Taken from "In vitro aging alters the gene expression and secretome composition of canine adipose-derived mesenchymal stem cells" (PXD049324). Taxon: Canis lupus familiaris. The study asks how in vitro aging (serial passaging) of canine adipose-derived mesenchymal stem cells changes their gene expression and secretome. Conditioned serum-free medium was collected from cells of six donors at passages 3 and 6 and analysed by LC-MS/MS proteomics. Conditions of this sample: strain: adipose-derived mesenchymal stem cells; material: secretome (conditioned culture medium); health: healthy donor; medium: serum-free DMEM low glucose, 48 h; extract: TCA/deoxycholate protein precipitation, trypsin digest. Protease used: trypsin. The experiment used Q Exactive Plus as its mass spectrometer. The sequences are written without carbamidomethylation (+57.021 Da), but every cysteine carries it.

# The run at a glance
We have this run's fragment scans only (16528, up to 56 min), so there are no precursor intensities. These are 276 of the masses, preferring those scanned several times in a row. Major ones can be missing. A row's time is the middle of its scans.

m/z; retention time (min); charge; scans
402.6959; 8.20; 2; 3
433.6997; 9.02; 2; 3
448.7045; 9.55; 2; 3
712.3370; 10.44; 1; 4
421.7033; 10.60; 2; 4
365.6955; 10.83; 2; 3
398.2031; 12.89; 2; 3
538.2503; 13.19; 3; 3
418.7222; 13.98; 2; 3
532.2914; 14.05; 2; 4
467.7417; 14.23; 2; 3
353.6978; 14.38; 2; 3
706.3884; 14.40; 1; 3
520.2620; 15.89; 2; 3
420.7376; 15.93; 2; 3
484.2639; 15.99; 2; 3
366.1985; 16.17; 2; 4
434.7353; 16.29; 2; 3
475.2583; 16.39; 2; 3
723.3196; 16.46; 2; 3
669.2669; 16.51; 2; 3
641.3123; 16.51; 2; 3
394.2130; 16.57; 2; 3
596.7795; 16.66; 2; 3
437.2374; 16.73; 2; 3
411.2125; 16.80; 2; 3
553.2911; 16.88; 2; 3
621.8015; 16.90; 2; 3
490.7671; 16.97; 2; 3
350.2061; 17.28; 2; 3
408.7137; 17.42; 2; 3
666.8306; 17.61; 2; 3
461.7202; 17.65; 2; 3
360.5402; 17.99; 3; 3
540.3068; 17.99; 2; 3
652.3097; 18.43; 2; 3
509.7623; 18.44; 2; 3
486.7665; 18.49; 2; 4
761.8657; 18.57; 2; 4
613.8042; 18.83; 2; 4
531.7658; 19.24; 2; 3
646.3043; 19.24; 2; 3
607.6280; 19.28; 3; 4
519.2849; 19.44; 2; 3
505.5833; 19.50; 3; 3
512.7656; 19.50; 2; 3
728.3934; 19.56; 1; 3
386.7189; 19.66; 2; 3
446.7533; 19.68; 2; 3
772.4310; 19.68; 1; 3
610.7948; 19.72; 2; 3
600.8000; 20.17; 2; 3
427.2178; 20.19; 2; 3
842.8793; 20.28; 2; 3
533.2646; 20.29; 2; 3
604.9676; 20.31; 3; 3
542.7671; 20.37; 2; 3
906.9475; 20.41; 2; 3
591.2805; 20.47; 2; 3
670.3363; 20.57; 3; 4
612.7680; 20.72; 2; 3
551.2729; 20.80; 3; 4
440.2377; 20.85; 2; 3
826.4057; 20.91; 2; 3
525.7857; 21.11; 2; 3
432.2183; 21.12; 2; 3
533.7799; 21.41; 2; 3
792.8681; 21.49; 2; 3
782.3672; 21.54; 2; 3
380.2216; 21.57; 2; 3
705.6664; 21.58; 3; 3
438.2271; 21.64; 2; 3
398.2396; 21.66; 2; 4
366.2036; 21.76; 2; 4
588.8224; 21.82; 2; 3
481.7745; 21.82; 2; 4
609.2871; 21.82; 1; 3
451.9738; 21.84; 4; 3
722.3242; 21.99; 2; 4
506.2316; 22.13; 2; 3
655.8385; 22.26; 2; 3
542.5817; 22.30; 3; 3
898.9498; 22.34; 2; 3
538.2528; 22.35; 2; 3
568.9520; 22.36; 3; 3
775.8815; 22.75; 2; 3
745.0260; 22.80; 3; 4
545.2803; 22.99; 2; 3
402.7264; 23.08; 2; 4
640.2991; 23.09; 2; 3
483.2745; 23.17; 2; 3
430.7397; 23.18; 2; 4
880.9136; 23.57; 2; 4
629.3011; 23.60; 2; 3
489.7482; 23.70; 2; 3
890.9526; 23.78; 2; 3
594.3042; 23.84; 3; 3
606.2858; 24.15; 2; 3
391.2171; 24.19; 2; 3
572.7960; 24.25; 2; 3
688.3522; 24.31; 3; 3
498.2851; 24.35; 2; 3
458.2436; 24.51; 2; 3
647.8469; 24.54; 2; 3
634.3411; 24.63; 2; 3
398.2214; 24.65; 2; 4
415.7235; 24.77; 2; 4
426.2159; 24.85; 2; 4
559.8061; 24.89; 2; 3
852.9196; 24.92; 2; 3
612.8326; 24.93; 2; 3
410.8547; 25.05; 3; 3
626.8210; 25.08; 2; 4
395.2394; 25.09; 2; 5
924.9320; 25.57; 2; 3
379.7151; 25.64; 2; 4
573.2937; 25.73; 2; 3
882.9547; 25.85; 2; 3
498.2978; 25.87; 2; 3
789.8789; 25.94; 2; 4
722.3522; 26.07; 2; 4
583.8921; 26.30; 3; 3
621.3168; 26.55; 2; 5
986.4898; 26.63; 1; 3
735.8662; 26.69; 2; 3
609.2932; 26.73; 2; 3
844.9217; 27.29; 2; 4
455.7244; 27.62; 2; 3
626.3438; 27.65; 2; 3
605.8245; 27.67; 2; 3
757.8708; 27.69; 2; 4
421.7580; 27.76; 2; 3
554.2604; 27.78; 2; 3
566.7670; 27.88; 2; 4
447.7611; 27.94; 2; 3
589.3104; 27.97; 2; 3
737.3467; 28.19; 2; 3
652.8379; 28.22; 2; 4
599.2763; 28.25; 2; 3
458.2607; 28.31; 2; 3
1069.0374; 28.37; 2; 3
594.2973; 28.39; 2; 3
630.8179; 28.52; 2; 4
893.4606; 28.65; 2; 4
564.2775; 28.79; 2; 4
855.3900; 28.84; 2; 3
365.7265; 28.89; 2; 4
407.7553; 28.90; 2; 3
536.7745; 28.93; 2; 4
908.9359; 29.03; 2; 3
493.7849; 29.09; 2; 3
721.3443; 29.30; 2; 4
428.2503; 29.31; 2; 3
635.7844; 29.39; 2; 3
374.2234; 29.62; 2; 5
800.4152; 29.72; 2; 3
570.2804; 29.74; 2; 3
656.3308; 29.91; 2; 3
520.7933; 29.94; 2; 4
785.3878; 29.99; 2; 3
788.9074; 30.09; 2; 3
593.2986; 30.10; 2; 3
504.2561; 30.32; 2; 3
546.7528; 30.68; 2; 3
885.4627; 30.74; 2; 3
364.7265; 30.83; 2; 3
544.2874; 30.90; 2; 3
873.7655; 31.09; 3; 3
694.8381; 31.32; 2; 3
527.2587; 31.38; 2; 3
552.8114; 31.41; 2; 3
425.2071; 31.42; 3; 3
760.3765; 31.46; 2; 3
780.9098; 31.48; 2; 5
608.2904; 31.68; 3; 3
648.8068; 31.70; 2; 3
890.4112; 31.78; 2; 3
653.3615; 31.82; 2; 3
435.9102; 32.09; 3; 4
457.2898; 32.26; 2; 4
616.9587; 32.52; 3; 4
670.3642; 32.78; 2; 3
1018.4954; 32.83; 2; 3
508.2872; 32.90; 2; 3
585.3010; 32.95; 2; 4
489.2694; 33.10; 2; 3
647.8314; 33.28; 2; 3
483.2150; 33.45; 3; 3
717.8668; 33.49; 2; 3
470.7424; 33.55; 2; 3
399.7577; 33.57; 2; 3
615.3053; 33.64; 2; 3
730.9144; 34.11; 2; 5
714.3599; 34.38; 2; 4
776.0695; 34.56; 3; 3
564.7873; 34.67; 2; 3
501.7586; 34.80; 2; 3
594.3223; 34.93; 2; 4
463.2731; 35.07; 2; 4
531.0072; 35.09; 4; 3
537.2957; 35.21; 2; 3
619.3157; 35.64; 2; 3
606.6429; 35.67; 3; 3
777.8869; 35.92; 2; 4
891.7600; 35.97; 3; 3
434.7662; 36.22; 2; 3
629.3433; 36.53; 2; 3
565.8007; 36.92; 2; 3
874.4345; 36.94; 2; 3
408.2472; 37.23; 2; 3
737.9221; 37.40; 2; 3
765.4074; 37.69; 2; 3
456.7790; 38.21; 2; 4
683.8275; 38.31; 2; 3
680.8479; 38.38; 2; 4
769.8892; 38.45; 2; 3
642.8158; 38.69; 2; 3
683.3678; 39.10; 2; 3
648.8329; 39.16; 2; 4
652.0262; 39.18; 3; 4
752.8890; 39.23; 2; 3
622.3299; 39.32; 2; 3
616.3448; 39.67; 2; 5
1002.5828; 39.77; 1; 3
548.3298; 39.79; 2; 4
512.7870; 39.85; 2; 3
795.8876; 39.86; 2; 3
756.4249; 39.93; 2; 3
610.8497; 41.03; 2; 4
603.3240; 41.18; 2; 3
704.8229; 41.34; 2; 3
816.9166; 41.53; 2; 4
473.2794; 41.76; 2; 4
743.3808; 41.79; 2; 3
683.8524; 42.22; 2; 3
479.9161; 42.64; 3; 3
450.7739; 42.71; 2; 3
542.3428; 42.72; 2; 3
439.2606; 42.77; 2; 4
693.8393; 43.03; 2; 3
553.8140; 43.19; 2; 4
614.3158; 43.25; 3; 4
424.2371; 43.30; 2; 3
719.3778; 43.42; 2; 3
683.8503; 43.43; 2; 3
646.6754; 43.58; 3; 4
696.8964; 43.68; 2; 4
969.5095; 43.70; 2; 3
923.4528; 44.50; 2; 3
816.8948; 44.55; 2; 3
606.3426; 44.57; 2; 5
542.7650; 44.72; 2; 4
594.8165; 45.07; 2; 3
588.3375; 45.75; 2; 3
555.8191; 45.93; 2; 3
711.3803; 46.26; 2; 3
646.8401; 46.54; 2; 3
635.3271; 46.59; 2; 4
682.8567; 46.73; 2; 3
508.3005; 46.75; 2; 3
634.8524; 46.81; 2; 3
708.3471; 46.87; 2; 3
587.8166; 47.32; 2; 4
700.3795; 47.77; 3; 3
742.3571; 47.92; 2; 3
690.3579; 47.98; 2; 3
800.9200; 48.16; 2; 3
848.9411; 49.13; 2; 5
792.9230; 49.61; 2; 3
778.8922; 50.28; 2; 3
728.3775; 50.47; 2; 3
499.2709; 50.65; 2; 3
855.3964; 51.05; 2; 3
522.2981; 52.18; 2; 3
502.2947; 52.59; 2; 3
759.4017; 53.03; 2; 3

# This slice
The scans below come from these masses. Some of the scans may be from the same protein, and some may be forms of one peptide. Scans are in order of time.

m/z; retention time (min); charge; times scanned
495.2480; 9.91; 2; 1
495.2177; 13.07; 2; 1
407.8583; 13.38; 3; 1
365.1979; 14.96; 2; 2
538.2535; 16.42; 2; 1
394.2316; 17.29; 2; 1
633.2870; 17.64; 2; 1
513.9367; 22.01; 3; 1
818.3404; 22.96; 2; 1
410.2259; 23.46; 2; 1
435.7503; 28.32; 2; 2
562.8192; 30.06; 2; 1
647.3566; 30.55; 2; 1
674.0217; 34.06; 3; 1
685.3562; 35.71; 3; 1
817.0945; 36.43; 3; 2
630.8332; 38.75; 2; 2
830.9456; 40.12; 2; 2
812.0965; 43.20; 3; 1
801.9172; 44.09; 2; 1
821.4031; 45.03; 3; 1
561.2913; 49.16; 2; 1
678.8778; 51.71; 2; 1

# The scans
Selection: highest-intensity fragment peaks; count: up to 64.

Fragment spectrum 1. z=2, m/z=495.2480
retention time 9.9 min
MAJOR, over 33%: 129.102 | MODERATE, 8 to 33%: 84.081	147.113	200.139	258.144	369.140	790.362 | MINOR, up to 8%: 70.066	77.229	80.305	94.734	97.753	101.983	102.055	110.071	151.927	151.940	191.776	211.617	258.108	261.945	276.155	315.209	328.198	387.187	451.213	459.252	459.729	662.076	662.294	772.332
Fragment ions:
y(1) +K 147.113
y(2) +E 276.155
y(5) +EQE 662.294
y(6) +Q 790.362
y(7)++ +K 459.729
b(2) +AK 200.139
b(3) +Q 328.198
y(1)-H2O 129.102
y(2)-H2O 258.144
y(3)-H2O 387.187
y(7)-NH3++ 451.213
imm K-NH3 84.081
imm E 102.055
Match: AKQEQEEK (prob. 98%)

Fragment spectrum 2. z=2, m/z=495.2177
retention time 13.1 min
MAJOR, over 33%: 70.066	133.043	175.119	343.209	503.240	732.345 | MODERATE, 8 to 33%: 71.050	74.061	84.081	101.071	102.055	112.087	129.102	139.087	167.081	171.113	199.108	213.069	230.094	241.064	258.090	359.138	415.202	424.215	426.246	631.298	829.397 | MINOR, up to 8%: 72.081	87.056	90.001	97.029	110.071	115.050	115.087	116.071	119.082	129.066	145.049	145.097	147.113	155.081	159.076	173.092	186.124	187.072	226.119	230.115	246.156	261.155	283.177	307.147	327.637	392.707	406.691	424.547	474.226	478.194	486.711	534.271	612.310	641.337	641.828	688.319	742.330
Fragment ions:
y(1) +R 175.119
y(2) +A 246.156
y(3) +P 343.209
y(4) +C 503.240
y(5) +Q 631.298
y(6) +T 732.345
y(7) +P 829.397
y(7)++ 415.202
b(2) +CP 258.090
b(3) +T 359.138
y(7)-NH3++ 406.691
a(1) 133.043
a(2) 230.094
int PT-CO 171.113
int PT 199.108
int TQ 230.115
imm P 70.066
imm T 74.061
imm Q 101.071
imm R-NH3 112.087
Match: CPTQCPAR (prob. 99%)

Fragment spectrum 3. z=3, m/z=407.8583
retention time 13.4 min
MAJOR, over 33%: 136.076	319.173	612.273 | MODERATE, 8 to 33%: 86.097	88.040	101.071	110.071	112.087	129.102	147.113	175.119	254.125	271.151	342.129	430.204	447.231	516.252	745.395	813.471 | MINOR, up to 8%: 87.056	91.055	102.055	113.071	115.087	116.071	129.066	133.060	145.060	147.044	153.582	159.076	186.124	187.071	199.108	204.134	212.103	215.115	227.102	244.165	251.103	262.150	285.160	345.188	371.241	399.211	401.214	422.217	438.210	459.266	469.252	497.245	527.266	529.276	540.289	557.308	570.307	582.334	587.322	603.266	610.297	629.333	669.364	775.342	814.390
Fragment ions:
y(1) +R 175.119
y(2) +S 262.150
y(3) +G 319.173
y(4) +Q 447.231
y(5) +Y 610.297
b(2) +NR 271.151
b(4) +PE 497.245
b(5) +D 612.273
b(6) +Y 775.342
y(4)-NH3 430.204
y(4)-H2O++ 215.115
b(2)-NH3 254.125
a(1) 87.056
a(4) 469.252
int GS 145.060
int PE-CO 199.108
int PE 227.102
int PED 342.129
imm D 88.040
imm Q 101.071
imm E 102.055
imm R-NH3 112.087
imm Y 136.076
Match: NRPEDYQGSR (prob. 99%)

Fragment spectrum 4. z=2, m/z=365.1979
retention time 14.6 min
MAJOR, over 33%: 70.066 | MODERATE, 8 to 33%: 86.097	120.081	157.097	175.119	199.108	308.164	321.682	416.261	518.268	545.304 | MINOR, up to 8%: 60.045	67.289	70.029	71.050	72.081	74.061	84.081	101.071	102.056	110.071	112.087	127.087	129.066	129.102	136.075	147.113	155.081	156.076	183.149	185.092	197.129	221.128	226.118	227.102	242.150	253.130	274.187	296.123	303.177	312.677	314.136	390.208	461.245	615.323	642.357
Fragment ions:
y(1) +R 175.119
y(2) +V 274.187
y(5) +SPS 545.304
y(6) +P 642.357
y(6)++ 321.682
b(2) +SP 185.092
y(4)-NH3++ 221.128
y(6)-H2O++ 312.677
a(1) 60.045
a(2) 157.097
imm P 70.066
imm V 72.081
imm R-NH3 112.087
Match: SPSPSVR (prob. 75%) / other (prob. 25%)

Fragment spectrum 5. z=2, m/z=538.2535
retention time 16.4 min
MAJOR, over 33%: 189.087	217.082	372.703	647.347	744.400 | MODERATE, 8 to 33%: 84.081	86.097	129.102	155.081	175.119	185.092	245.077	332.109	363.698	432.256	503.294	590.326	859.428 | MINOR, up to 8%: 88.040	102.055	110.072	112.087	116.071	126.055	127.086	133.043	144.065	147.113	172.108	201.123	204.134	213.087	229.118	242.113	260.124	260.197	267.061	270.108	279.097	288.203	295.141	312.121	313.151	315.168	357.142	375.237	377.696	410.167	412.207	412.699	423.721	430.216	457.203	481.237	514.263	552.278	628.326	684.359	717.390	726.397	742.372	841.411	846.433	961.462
Fragment ions:
y(1) +R 175.119
y(2) +I 288.203
y(3) +S 375.237
y(4) +G 432.256
y(5) +A 503.294
y(6) +S 590.326
y(7) +G 647.347
y(8) +P 744.400
y(8)++ 372.703
y(9) +D 859.428
y(9)++ 430.216
b(2) +SE 217.082
b(3) +D 332.109
y(7)-H2O++ 315.168
y(8)-H2O++ 363.698
y(9)-H2O 841.411
a(2) 189.087
int PG-CO 127.086
int PG 155.081
int DP-CO 185.092
int SI 201.123
int DP 213.087
int PGS 242.113
int ED 245.077
int DPG 270.108
int PGSA 313.151
int DPGS 357.142
int PGSAGS 457.203
imm L/I 86.097
imm D 88.040
imm E 102.055
imm R-NH3 112.087
Match: SEDPGSAGSIR (prob. 99%)

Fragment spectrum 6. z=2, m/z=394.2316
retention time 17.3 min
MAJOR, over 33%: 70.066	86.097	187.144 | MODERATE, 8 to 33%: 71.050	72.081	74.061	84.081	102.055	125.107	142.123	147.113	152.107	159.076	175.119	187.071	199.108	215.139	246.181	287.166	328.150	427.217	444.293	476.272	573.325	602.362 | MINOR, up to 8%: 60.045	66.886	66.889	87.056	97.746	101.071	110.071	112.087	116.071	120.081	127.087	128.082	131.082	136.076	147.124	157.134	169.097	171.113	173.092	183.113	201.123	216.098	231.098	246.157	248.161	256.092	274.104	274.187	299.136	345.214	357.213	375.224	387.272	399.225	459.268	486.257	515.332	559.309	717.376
Fragment ions:
y(1) +K 147.113
y(2) +V 246.181
y(3) +E 375.224
y(4) +T 476.272
y(5) +P 573.325
y(5)++ 287.166
b(2) +LT 215.139
y(3)-H2O 357.213
a(2) 187.144
int TP-CO 171.113
int TP 199.108
int TE 231.098
int PTE 328.150
int PTEV 427.217
imm P 70.066
imm V 72.081
imm T 74.061
imm K-NH3 84.081
imm L/I 86.097
imm E 102.055
Match: LTPTEVK (prob. 95%)

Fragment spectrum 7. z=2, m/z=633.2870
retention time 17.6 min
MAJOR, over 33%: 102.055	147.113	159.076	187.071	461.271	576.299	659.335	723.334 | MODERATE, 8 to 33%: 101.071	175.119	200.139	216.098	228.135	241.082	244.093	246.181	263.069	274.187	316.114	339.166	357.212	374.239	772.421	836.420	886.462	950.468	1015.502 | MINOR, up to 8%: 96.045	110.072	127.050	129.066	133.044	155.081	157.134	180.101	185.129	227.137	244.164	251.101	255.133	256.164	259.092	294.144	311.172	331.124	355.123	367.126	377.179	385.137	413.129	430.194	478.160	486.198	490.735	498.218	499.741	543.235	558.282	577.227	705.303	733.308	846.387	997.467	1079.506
Fragment ions:
y(1) +K 147.113
y(2) +V 246.181
y(3) +Q 374.239
y(4) +S 461.271
y(5) +D 576.299
y(6) +M[Oxidation] 723.334
y(7) +L 836.420
y(8) +N 950.468
y(9) +E 1079.506
b(2) +GE 187.071
b(3) +E 316.114
b(5) +NL 543.235
y(3)-NH3 357.212
y(5)-H2O 558.282
y(6)-CH4SO 659.335
y(7)-CH4SO 772.421
y(8)-CH4SO 886.462
y(9)-CH4SO 1015.502
b(4)-NH3 413.129
a(2) 159.076
int NL-CO 200.139
int SQ 216.098
int NL 228.135
int EE-H2O 241.082
int EN 244.093
int EE 259.092
int M[Oxidation]D 263.069
int DSQ 331.124
int DSQV 430.194
int M[Oxidation]DSQ 478.160
imm Q 101.071
imm E 102.055
Match: GEENLM[Oxidation]DSQVK (prob. 99%)

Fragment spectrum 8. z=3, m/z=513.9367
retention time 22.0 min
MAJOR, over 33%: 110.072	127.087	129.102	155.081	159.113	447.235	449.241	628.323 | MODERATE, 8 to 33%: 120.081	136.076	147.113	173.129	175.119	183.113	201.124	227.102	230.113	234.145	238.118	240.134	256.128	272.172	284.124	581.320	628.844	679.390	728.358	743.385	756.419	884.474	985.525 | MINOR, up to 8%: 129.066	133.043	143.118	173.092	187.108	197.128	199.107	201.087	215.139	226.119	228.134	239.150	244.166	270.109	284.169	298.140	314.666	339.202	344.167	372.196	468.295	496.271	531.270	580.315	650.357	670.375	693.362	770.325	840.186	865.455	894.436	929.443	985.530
Fragment ions:
y(1) +R 175.119
y(2) +P 272.172
y(4) +VC 531.270
y(5) +P 628.323
y(5)++ 314.666
y(6) +K 756.419
y(7) +Q 884.474
y(8) +T 985.525
y(11)++ +ASL 628.844
y(12)++ +E 693.362
b(2) +GP 155.081
b(3) +E 284.124
a(2) 127.087
a(3) 256.128
int PEA 298.140
imm C(cam) 133.043
Match: GPEASLTQKPVCPR (prob. 99%)

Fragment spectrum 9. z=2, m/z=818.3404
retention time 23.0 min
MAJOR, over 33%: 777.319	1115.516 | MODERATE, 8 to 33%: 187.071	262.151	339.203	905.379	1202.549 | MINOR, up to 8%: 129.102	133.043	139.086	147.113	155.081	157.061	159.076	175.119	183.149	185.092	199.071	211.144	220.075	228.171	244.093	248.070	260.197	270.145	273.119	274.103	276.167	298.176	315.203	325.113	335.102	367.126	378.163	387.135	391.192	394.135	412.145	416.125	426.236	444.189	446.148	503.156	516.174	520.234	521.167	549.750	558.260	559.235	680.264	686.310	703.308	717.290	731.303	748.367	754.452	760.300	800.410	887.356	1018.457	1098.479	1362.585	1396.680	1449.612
Fragment ions:
y(1) +R 175.119
y(2) +S 262.151
y(3) +E 391.192
y(4) +E 520.234
y(5) +C 680.264
y(6) +P 777.319
y(7) +Q 905.379
y(8) +L 1018.457
y(9) +P 1115.516
y(9)++ 558.260
y(10) +S 1202.549
y(11) +C 1362.585
y(12) +S 1449.612
b(2) +GE 187.071
b(3) +S 274.103
b(5) +CS 521.167
b(7) +PL 731.303
y(6)-NH3 760.300
y(7)-H2O++ 444.189
y(9)-NH3 1098.479
y(9)-NH3++ 549.750
b(4)-H2O 416.125
b(5)-H2O 503.156
a(2) 159.076
a(7) 703.308
int PL-CO 183.149
int SP 185.092
int PL 211.144
int SC-CO 220.075
int SC 248.070
int SPL 298.176
int SCS 335.102
int PLQ 339.203
int PCE 387.135
int SPLQ 426.236
int PCEE 516.174
imm C(cam) 133.043
Match: GESCSPLQPCEESR (prob. 99%)

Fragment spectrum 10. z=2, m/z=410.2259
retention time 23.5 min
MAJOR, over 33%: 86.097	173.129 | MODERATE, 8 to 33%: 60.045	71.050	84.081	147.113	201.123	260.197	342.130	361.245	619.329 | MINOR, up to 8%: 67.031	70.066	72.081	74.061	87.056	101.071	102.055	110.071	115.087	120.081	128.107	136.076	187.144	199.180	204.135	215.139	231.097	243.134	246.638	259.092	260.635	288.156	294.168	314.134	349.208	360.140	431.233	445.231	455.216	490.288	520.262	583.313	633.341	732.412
Fragment ions:
y(1) +K 147.113
y(2) +L 260.197
y(3) +T 361.245
y(4) +E 490.288
y(5) +E 619.329
y(6) +L 732.412
b(2) +SL 201.123
a(1) 60.045
a(2) 173.129
int TL-CO 187.144
int TL 215.139
int ET 231.097
int LE 243.134
int EE 259.092
int EET-H2O 342.130
int EET 360.140
imm T 74.061
imm K-NH3 84.081
imm L/I 86.097
imm E 102.055
Match: SLEETLK (prob. 85%) / SIEETLK (prob. 10%)

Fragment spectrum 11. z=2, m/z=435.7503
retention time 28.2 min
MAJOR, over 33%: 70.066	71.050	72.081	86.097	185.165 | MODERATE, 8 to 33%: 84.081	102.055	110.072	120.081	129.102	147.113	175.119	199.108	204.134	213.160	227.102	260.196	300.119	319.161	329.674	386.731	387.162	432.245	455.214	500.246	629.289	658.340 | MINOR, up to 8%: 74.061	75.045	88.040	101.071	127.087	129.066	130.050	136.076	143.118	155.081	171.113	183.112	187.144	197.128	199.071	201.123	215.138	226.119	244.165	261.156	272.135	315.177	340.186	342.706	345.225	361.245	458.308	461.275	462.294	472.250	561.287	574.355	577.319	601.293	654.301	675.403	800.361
Fragment ions:
y(1) +R 175.119
y(3) +GL 345.225
y(4) +L 458.308
y(6)++ +PE 342.706
b(2) +GA 129.066
a(2) 101.071
int AGP 226.119
int PEL 340.186
imm P 70.066
imm L/I 86.097
imm E 102.055
Match: GAGPELGLR via the M+1 peak (prob. 45%) / other (prob. 55%)

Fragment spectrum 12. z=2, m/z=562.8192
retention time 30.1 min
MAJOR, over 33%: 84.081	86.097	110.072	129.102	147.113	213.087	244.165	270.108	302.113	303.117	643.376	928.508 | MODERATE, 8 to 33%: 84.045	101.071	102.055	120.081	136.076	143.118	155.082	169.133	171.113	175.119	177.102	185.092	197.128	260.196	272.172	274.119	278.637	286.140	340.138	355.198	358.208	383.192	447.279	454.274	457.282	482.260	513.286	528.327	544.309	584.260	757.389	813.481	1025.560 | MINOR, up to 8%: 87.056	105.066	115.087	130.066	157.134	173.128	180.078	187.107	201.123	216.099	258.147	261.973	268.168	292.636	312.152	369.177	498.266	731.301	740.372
Fragment ions:
y(1) +K 147.113
y(2) +P 244.165
y(3) +N 358.208
y(5) +SV 544.309
y(6) +V 643.376
y(8) +GI 813.481
y(9) +D 928.508
y(10) +P 1025.560
y(10)++ 513.286
b(2) +VP 197.128
b(3) +D 312.152
b(4) +G 369.177
b(5) +I 482.260
y(1)-H2O 129.102
a(2) 169.133
int PDG 270.108
int DGI 286.140
int PDGI 383.192
imm K-NH3 84.081
imm L/I 86.097
imm N 87.056
Match: VPDGIVSVNPK (prob. 99%)

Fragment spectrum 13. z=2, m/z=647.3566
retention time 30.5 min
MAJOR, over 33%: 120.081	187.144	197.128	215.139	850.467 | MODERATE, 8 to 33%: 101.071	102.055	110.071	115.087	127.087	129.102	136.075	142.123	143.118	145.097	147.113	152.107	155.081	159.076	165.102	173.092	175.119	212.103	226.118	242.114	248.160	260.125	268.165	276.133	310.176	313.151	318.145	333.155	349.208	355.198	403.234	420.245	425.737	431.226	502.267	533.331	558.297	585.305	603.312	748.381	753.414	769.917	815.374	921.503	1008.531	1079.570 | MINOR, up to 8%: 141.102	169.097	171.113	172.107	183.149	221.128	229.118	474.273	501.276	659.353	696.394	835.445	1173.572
Fragment ions:
y(1) +K 147.113
y(2) +T 248.160
y(3) +T 349.208
y(4) +A 420.245
y(5) +L 533.331
y(6) +Y 696.394
y(7) +G 753.414
y(8) +P 850.467
y(8)++ 425.737
y(9) +A 921.503
y(10) +S 1008.531
y(11) +A 1079.570
b(2) +LT 215.139
y(1)-H2O 129.102
b(2)-H2O 197.128
b(3)-H2O 268.165
b(4)-H2O 355.198
a(2) 187.144
int PG-CO 127.087
int AP-CO 141.102
int TA-CO 145.097
int PG 155.081
int AS 159.076
int AP 169.097
int TA 173.092
int APG 226.118
int TAS-H2O 242.114
int TAS 260.125
int SAPG 313.151
int PGY 318.145
int PGYL 431.226
int PGYLA 502.267
int PGYLAT 603.312
imm Y 136.075
Match: LTASAPGYLATTK (prob. 99%)

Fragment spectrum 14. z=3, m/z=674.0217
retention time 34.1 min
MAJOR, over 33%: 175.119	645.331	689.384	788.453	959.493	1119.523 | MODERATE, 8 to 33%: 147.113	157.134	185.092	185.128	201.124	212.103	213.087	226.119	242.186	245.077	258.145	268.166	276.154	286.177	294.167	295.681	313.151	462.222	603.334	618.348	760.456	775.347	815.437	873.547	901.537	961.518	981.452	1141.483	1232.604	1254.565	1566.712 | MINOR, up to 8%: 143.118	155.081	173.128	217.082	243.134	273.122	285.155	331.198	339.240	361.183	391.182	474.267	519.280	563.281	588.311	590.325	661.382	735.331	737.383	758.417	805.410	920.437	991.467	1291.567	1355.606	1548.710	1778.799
Fragment ions:
y(1) +R 175.119
y(3) +AD 361.183
y(4) +L 474.267
y(5) +N 588.311
y(6) +G 645.331
y(7) +L 758.417
y(8) +G 815.437
y(10) +GS 959.493
y(11) +C 1119.523
y(12) +I 1232.604
b(2) +HR 294.167
b(4) +PQ 519.280
b(5) +V 618.348
b(6) +A 689.384
b(7) +V 788.453
b(8) +I 901.537
y(2)-NH3 273.122
b(2)-H2O 276.154
a(7) 760.456
a(8) 873.547
int LA-CO 157.134
int LA 185.128
int PQ 226.119
int SGL 258.145
int LGN 285.155
Match: HRPQVAVICGSGLGNLADR (prob. 99%)
Apparently also in the isolation window: DELADEIANSSGK [z=2] - y(1) 147.113, b(2) 245.077, y(6) 563.281, y(8) 805.410, y(9) 920.437, y(10) 991.467

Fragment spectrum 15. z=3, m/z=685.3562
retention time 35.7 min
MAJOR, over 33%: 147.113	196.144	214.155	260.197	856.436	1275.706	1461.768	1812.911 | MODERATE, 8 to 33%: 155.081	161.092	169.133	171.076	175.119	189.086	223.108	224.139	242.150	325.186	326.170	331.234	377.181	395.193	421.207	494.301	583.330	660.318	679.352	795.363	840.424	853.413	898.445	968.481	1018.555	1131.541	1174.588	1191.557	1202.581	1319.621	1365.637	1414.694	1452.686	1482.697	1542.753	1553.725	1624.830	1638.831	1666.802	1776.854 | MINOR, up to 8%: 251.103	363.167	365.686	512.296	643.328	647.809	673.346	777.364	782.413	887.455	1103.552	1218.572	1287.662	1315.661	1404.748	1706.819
Fragment ions:
y(1) +K 147.113
y(2) +I 260.197
y(3) +A 331.234
y(4) +Y 494.301
y(9) 1018.555
y(11) +TR 1275.706
y(12) +E 1404.748
y(13) +G 1461.768
y(14) +Y 1624.830
y(15)++ +S 856.436
y(16) +T 1812.911
b(2) +QI 242.150
y(16)-NH3++ 898.445
b(2)-H2O 224.139
b(3)-H2O 325.186
b(3)-NH3 326.170
b(12)-H2O++ 643.328
b(13)-H2O 1414.694
b(14)-H2O 1542.753
b(15)-H2O++ 853.413
b(16)-H2O 1776.854
a(2) 214.155
p-H2O+++ 679.352
int PG 155.081
int TS-CO 161.092
int TS-H2O 171.076
int TS 189.086
int SY-CO 223.108
int SY 251.103
int QYA 363.167
Match: QITSYGETRPGLEQYAIK (prob. 95%)

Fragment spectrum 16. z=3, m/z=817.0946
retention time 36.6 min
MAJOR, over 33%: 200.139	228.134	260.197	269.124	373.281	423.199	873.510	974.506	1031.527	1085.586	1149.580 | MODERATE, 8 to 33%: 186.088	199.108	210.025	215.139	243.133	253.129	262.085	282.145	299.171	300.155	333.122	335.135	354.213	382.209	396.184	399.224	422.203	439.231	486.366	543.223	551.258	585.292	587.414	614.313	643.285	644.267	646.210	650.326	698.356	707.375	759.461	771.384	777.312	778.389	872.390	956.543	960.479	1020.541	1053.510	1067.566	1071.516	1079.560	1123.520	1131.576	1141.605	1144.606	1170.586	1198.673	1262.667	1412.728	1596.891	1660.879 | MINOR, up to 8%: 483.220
Fragment ions:
y(2) +IK 260.197
y(3) +I 373.281
y(4) +I 486.366
y(5) +T 587.414
y(7) +GD 759.461
y(8) +N 873.510
y(9) +M[Oxidation] 1020.541
y(10) +E 1149.580
y(11) +I 1262.667
y(15) 1660.879
b(2) +QV 228.134
b(3) +A 299.171
y(9)-CH4SO 956.543
y(10)-CH4SO 1085.586
y(10)-H2O 1131.576
y(11)-CH4SO 1198.673
y(15)-CH4SO 1596.891
b(3)-NH3 282.145
b(4)-NH3 396.184
b(5)-NH3 543.223
b(6)-H2O 643.285
b(6)-NH3 644.267
b(7)-H2O 771.384
b(10)-NH3 1071.516
b(11)-NH3 1170.586
a(2) 200.139
int AN 186.088
int PT 199.108
int TI 215.139
int IE 243.133
int NM[Oxidation] 262.085
int PTT 300.155
int ANM[Oxidation] 333.122
int PTTV 399.224
Match: QVANM[Oxidation]TKPTTVIEM[Oxidation]NGDTIIIK (prob. 99%)

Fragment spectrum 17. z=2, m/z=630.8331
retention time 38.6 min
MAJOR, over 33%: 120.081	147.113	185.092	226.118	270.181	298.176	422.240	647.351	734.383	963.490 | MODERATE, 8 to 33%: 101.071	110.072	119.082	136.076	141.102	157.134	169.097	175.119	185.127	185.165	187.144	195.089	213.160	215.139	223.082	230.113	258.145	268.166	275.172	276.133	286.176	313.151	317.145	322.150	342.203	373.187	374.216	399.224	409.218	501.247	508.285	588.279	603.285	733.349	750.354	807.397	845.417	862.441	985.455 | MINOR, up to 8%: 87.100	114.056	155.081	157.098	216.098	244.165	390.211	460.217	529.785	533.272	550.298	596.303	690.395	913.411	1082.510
Fragment ions:
y(1) +K 147.113
y(2) +Q 275.172
y(3) +F 422.240
y(4) +Q 550.298
y(5) +P 647.351
y(6) +S 734.383
y(7) +Q 862.441
y(8) +T 963.490
b(1) +[Acetyl]-A 114.056
b(2) +A 185.092
b(3) +L 298.176
b(4) +T 399.224
y(2)-NH3 258.145
y(4)-NH3 533.272
y(7)-NH3 845.417
y(9)-H2O++ 529.785
b(6)-H2O 596.303
a(2) 157.098
a(3) 270.181
int AL-CO 157.134
int AL 185.127
int LT-CO 187.144
int LT 215.139
int QS 216.098
int PQ 226.118
int TQ 230.113
int ALT-H2O 268.166
int QF 276.133
int ALT 286.176
int QSP 313.151
int TQS 317.145
int PQF 373.187
int SPQF 460.217
int PQFQ 501.247
imm Q 101.071
imm F 120.081
Match: [Acetyl]-AALTQSPQFQK (prob. 99%)

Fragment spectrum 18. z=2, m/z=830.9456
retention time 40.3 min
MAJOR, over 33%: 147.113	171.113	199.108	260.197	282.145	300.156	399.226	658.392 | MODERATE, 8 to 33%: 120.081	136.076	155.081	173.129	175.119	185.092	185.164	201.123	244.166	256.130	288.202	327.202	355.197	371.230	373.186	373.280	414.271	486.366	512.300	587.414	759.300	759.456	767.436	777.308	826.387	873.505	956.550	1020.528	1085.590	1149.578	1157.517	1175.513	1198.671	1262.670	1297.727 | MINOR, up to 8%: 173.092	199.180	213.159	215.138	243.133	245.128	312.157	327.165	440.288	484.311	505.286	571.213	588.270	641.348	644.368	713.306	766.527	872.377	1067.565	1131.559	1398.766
Relative to scan 16, this peptide measures about 788.39 Da lighter. Recurring here: scan 16's y(3), y(4), y(5), y(7), y(8), y(9), y(10) and y(11).
Fragment ions:
y(1) +K 147.113
y(2) +I 260.197
y(3) +I 373.280
y(4) +I 486.366
y(5) +T 587.414
y(7) +GD 759.456
y(8) +N 873.505
y(9) +M[Oxidation] 1020.528
y(10) +E 1149.578
y(11) +I 1262.670
b(2) +PT 199.108
b(3) +T 300.156
b(4) +V 399.226
b(5) +I 512.300
b(6) +E 641.348
b(11) 1175.513
y(7)-H2O++ 371.230
y(10)-CH4SO 1085.590
y(10)-H2O 1131.559
y(11)-CH4SO 1198.671
b(3)-H2O 282.145
b(11)-H2O 1157.517
a(2) 171.113
a(5) 484.311
int TV-CO 173.129
int VI-CO 185.164
int TV 201.123
int VI 213.159
int TI 215.138
int IE 243.133
Match: PTTVIEM[Oxidation]NGDTIIIK (prob. 99%)

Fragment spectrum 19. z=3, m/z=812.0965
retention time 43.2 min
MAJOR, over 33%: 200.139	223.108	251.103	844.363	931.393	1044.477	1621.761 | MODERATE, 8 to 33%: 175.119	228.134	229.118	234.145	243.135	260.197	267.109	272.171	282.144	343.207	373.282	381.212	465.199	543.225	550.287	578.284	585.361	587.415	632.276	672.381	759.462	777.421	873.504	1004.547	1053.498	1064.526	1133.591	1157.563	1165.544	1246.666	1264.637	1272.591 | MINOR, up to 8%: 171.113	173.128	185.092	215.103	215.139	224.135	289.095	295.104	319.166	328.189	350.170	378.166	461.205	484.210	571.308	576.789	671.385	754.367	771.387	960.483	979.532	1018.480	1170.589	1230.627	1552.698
Fragment ions:
y(2) +IK 260.197
y(3) +I 373.282
y(5) +TI 587.415
y(7) +GD 759.462
y(8) +N 873.504
y(9) +M 1004.547
y(10) +E 1133.591
y(11) +I 1246.666
b(2) +QV 228.134
y(6)-NH3++ 343.207
b(3)-NH3 282.144
b(5)-NH3 543.225
b(7)-H2O 771.387
b(11)-NH3 1170.589
a(2) 200.139
Match: QVANM[Oxidation]TKPTTVIEMNGDTIIIK via the M+1 peak (prob. 90%)

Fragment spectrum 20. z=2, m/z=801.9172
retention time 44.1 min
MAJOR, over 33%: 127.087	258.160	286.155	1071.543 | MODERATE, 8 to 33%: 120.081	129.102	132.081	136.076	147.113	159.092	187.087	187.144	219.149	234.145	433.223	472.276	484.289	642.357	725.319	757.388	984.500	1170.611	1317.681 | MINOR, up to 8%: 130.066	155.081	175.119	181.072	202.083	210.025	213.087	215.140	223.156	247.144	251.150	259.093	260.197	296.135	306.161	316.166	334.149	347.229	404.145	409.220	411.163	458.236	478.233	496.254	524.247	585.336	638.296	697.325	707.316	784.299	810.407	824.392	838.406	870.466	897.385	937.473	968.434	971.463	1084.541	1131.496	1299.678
Fragment ions:
y(1) +K 147.113
y(2) +S 234.145
y(3) +I 347.229
y(4) +H 484.289
y(5) +T 585.336
y(6) +G 642.357
y(7) +D 757.388
y(8) +I 870.466
y(10) +SN 1071.543
y(11) +V 1170.611
y(12) +F 1317.681
b(2) +VW 286.155
b(3) +F 433.223
y(1)-H2O 129.102
y(12)-H2O 1299.678
a(2) 258.160
int SN 202.083
int FV-CO 219.149
int HI-CO 223.156
int FV 247.144
int HI 251.150
int GTH 296.135
int GTHI 409.220
int DGTH 411.163
imm F 120.081
imm W 159.092
Match: VWFVSNIDGTHISK (prob. 99%)

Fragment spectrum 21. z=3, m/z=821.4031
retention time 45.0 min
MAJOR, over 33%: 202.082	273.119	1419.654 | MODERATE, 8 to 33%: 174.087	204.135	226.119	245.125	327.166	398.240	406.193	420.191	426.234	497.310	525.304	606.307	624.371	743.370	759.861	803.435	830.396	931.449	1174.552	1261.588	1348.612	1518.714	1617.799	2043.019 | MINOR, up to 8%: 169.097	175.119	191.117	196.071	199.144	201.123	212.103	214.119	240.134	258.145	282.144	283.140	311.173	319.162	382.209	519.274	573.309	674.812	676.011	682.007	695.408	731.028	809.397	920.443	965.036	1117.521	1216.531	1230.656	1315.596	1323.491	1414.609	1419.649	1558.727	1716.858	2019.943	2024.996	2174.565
Fragment ions:
y(2) +GK 204.135
y(3) +D 319.162
y(4) +S 406.193
y(5) +I 519.274
y(6) +S 606.307
y(7) +H 743.370
y(8) +S 830.396
y(9) +T 931.449
y(10) +W 1117.521
y(11) +G 1174.552
y(12) +S 1261.588
y(13) +S 1348.612
y(13)++ 674.812
y(14) +A 1419.649
y(15) +V 1518.714
y(15)++ 759.861
y(16) +V 1617.799
y(16)++ 809.397
y(17) +V 1716.858
y(21) 2043.019
b(2) +NS 202.082
b(3) +A 273.119
b(4) +F 420.191
y(21)-H2O 2024.996
b(19)-NH3++ 920.443
a(2) 174.087
a(3) 245.125
int PA 169.097
int VV 199.144
int TV 201.123
int PAG 226.119
int GTV-H2O 240.134
int GTV 258.145
int PAGT 327.166
int PAGTV 426.234
int PAGTVV 525.304
Match: NSAFPAGTVVVASSGWTSHSISDGK (prob. 99%)

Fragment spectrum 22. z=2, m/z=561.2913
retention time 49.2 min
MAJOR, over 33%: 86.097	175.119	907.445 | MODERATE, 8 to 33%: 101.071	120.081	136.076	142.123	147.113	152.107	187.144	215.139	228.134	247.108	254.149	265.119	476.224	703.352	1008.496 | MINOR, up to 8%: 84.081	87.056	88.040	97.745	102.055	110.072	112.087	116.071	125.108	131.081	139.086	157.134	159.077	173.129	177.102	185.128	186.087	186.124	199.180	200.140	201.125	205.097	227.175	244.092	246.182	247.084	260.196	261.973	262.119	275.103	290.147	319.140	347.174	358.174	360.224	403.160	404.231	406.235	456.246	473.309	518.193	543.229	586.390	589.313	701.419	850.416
Fragment ions:
y(1) +R 175.119
y(2) +D 290.147
y(3) +W 476.224
y(4) +I 589.313
y(5) +N 703.352
y(6) +F 850.416
y(7) +G 907.445
y(8) +T 1008.496
b(2) +LT 215.139
b(3)-H2O 254.149
a(2) 187.144
int TG-CO 131.081
int TG 159.077
int GF-CO 177.102
int NI-CO 200.140
int GF 205.097
int NI 228.134
int FN 262.119
int GFN 319.140
imm L/I 86.097
imm N 87.056
imm D 88.040
imm R-NH3 112.087
imm F 120.081
Match: LTGFNIWDR (prob. 99%)

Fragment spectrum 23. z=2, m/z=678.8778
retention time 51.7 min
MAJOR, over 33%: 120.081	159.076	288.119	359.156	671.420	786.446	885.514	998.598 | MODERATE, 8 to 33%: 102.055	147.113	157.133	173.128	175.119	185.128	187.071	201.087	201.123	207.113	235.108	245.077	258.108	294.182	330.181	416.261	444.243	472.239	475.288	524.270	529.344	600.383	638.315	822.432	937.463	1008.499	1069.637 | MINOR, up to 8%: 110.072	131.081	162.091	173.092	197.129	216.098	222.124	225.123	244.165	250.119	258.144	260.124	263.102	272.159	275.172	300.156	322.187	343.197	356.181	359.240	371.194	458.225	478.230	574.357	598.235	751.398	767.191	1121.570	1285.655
Fragment ions:
y(1) +R 175.119
y(3) +AL 359.240
y(4) +G 416.261
y(5) +L 529.344
y(6) +A 600.383
y(7) +A 671.420
y(8) +D 786.446
y(9) +V 885.514
y(10) +I 998.598
y(11) +A 1069.637
b(2) +TG 159.076
b(3) +E 288.119
b(4) +A 359.156
b(5) +I 472.239
a(2) 131.081
a(3) 260.124
a(5) 444.243
int AI-CO 157.133
int EA-CO 173.092
int AI 185.128
int GE 187.071
int EA 201.087
int GEA 258.108
int GEAI 371.194
imm E 102.055
Match: TGEAIVDAALGALR (prob. 99%)

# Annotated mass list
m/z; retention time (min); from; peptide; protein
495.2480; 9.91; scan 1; AKQEQEEK; SSB
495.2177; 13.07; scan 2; CPTQCPAR; CCN3
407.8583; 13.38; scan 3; NRPEDYQGSR; PDIA6
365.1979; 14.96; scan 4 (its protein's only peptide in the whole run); SPSPSVR (uncertain); LTBP4, if the peptide is right (rests on one peptide)
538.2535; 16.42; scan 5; SEDPGSAGSIR; ATP5IF1
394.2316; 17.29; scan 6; LTPTEVK; PSMA2
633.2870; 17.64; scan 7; GEENLM[Oxidation]DSQVK; CCT8
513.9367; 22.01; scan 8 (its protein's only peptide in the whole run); GPEASLTQKPVCPR; Collagen alpha-1(VII) chain (Q7YRK8) (rests on one peptide)
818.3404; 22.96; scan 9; GESCSPLQPCEESR; CCN3
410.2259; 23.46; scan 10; SLEETLK; PTGR1
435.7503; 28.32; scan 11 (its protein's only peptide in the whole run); GAGPELGLR via the M+1 peak (only a guess); ALDH16A1, if the peptide is right (rests on one peptide)
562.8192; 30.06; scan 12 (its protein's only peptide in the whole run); VPDGIVSVNPK; Calsyntenin-1 (A0A8P0NN98) (rests on one peptide)
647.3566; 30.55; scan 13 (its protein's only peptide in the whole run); LTASAPGYLATTK; CPE (rests on one peptide)
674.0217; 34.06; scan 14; HRPQVAVICGSGLGNLADR; PNP
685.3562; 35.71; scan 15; QITSYGETRPGLEQYAIK; CCT8
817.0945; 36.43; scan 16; QVANM[Oxidation]TKPTTVIEM[Oxidation]NGDTIIIK; FABP3
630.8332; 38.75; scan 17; [Acetyl]-AALTQSPQFQK; GPI
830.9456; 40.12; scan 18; PTTVIEM[Oxidation]NGDTIIIK; FABP3
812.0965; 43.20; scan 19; QVANM[Oxidation]TKPTTVIEMNGDTIIIK via the M+1 peak; FABP3
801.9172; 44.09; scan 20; VWFVSNIDGTHISK; GPI
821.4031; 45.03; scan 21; NSAFPAGTVVVASSGWTSHSISDGK; PTGR1
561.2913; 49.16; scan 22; LTGFNIWDR; PTX3
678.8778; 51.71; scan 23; TGEAIVDAALGALR; PDIA6

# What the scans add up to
- Scans 2 and 9: 2 peptides of CCN family member 3 (CCN3, A0A8I3MYU5). These scans cover residues 61-68 and 98-111 of its 383 residues.
- Scans 3 and 23: 2 peptides of Protein disulfide-isomerase A6 (PDIA6, A0A8C0ME67). These scans cover residues 109-132 of its 479 residues.
- Scans 7 and 15: 2 peptides of T-complex protein 1 subunit theta (CCT8, A0A8I3P949). These scans cover residues 427-437 and 578-595 of its 709 residues.
- Scans 10 and 21: 2 peptides of Prostaglandin reductase 1 (PTGR1, A0A8C0MR59). These scans cover residues 76-100 and 198-204 of its 329 residues.
- Scans 16, 18 and 19: 2 peptides of Fatty acid binding protein 3 (FABP3, A0A8C0P6B4). These scans cover residues 48-69 of its 250 residues.
- Scans 17 and 20: 2 peptides of Glucose-6-phosphate isomerase (GPI, A0A8I3RRW0). These scans cover residues 14-24 and 193-206 of its 570 residues.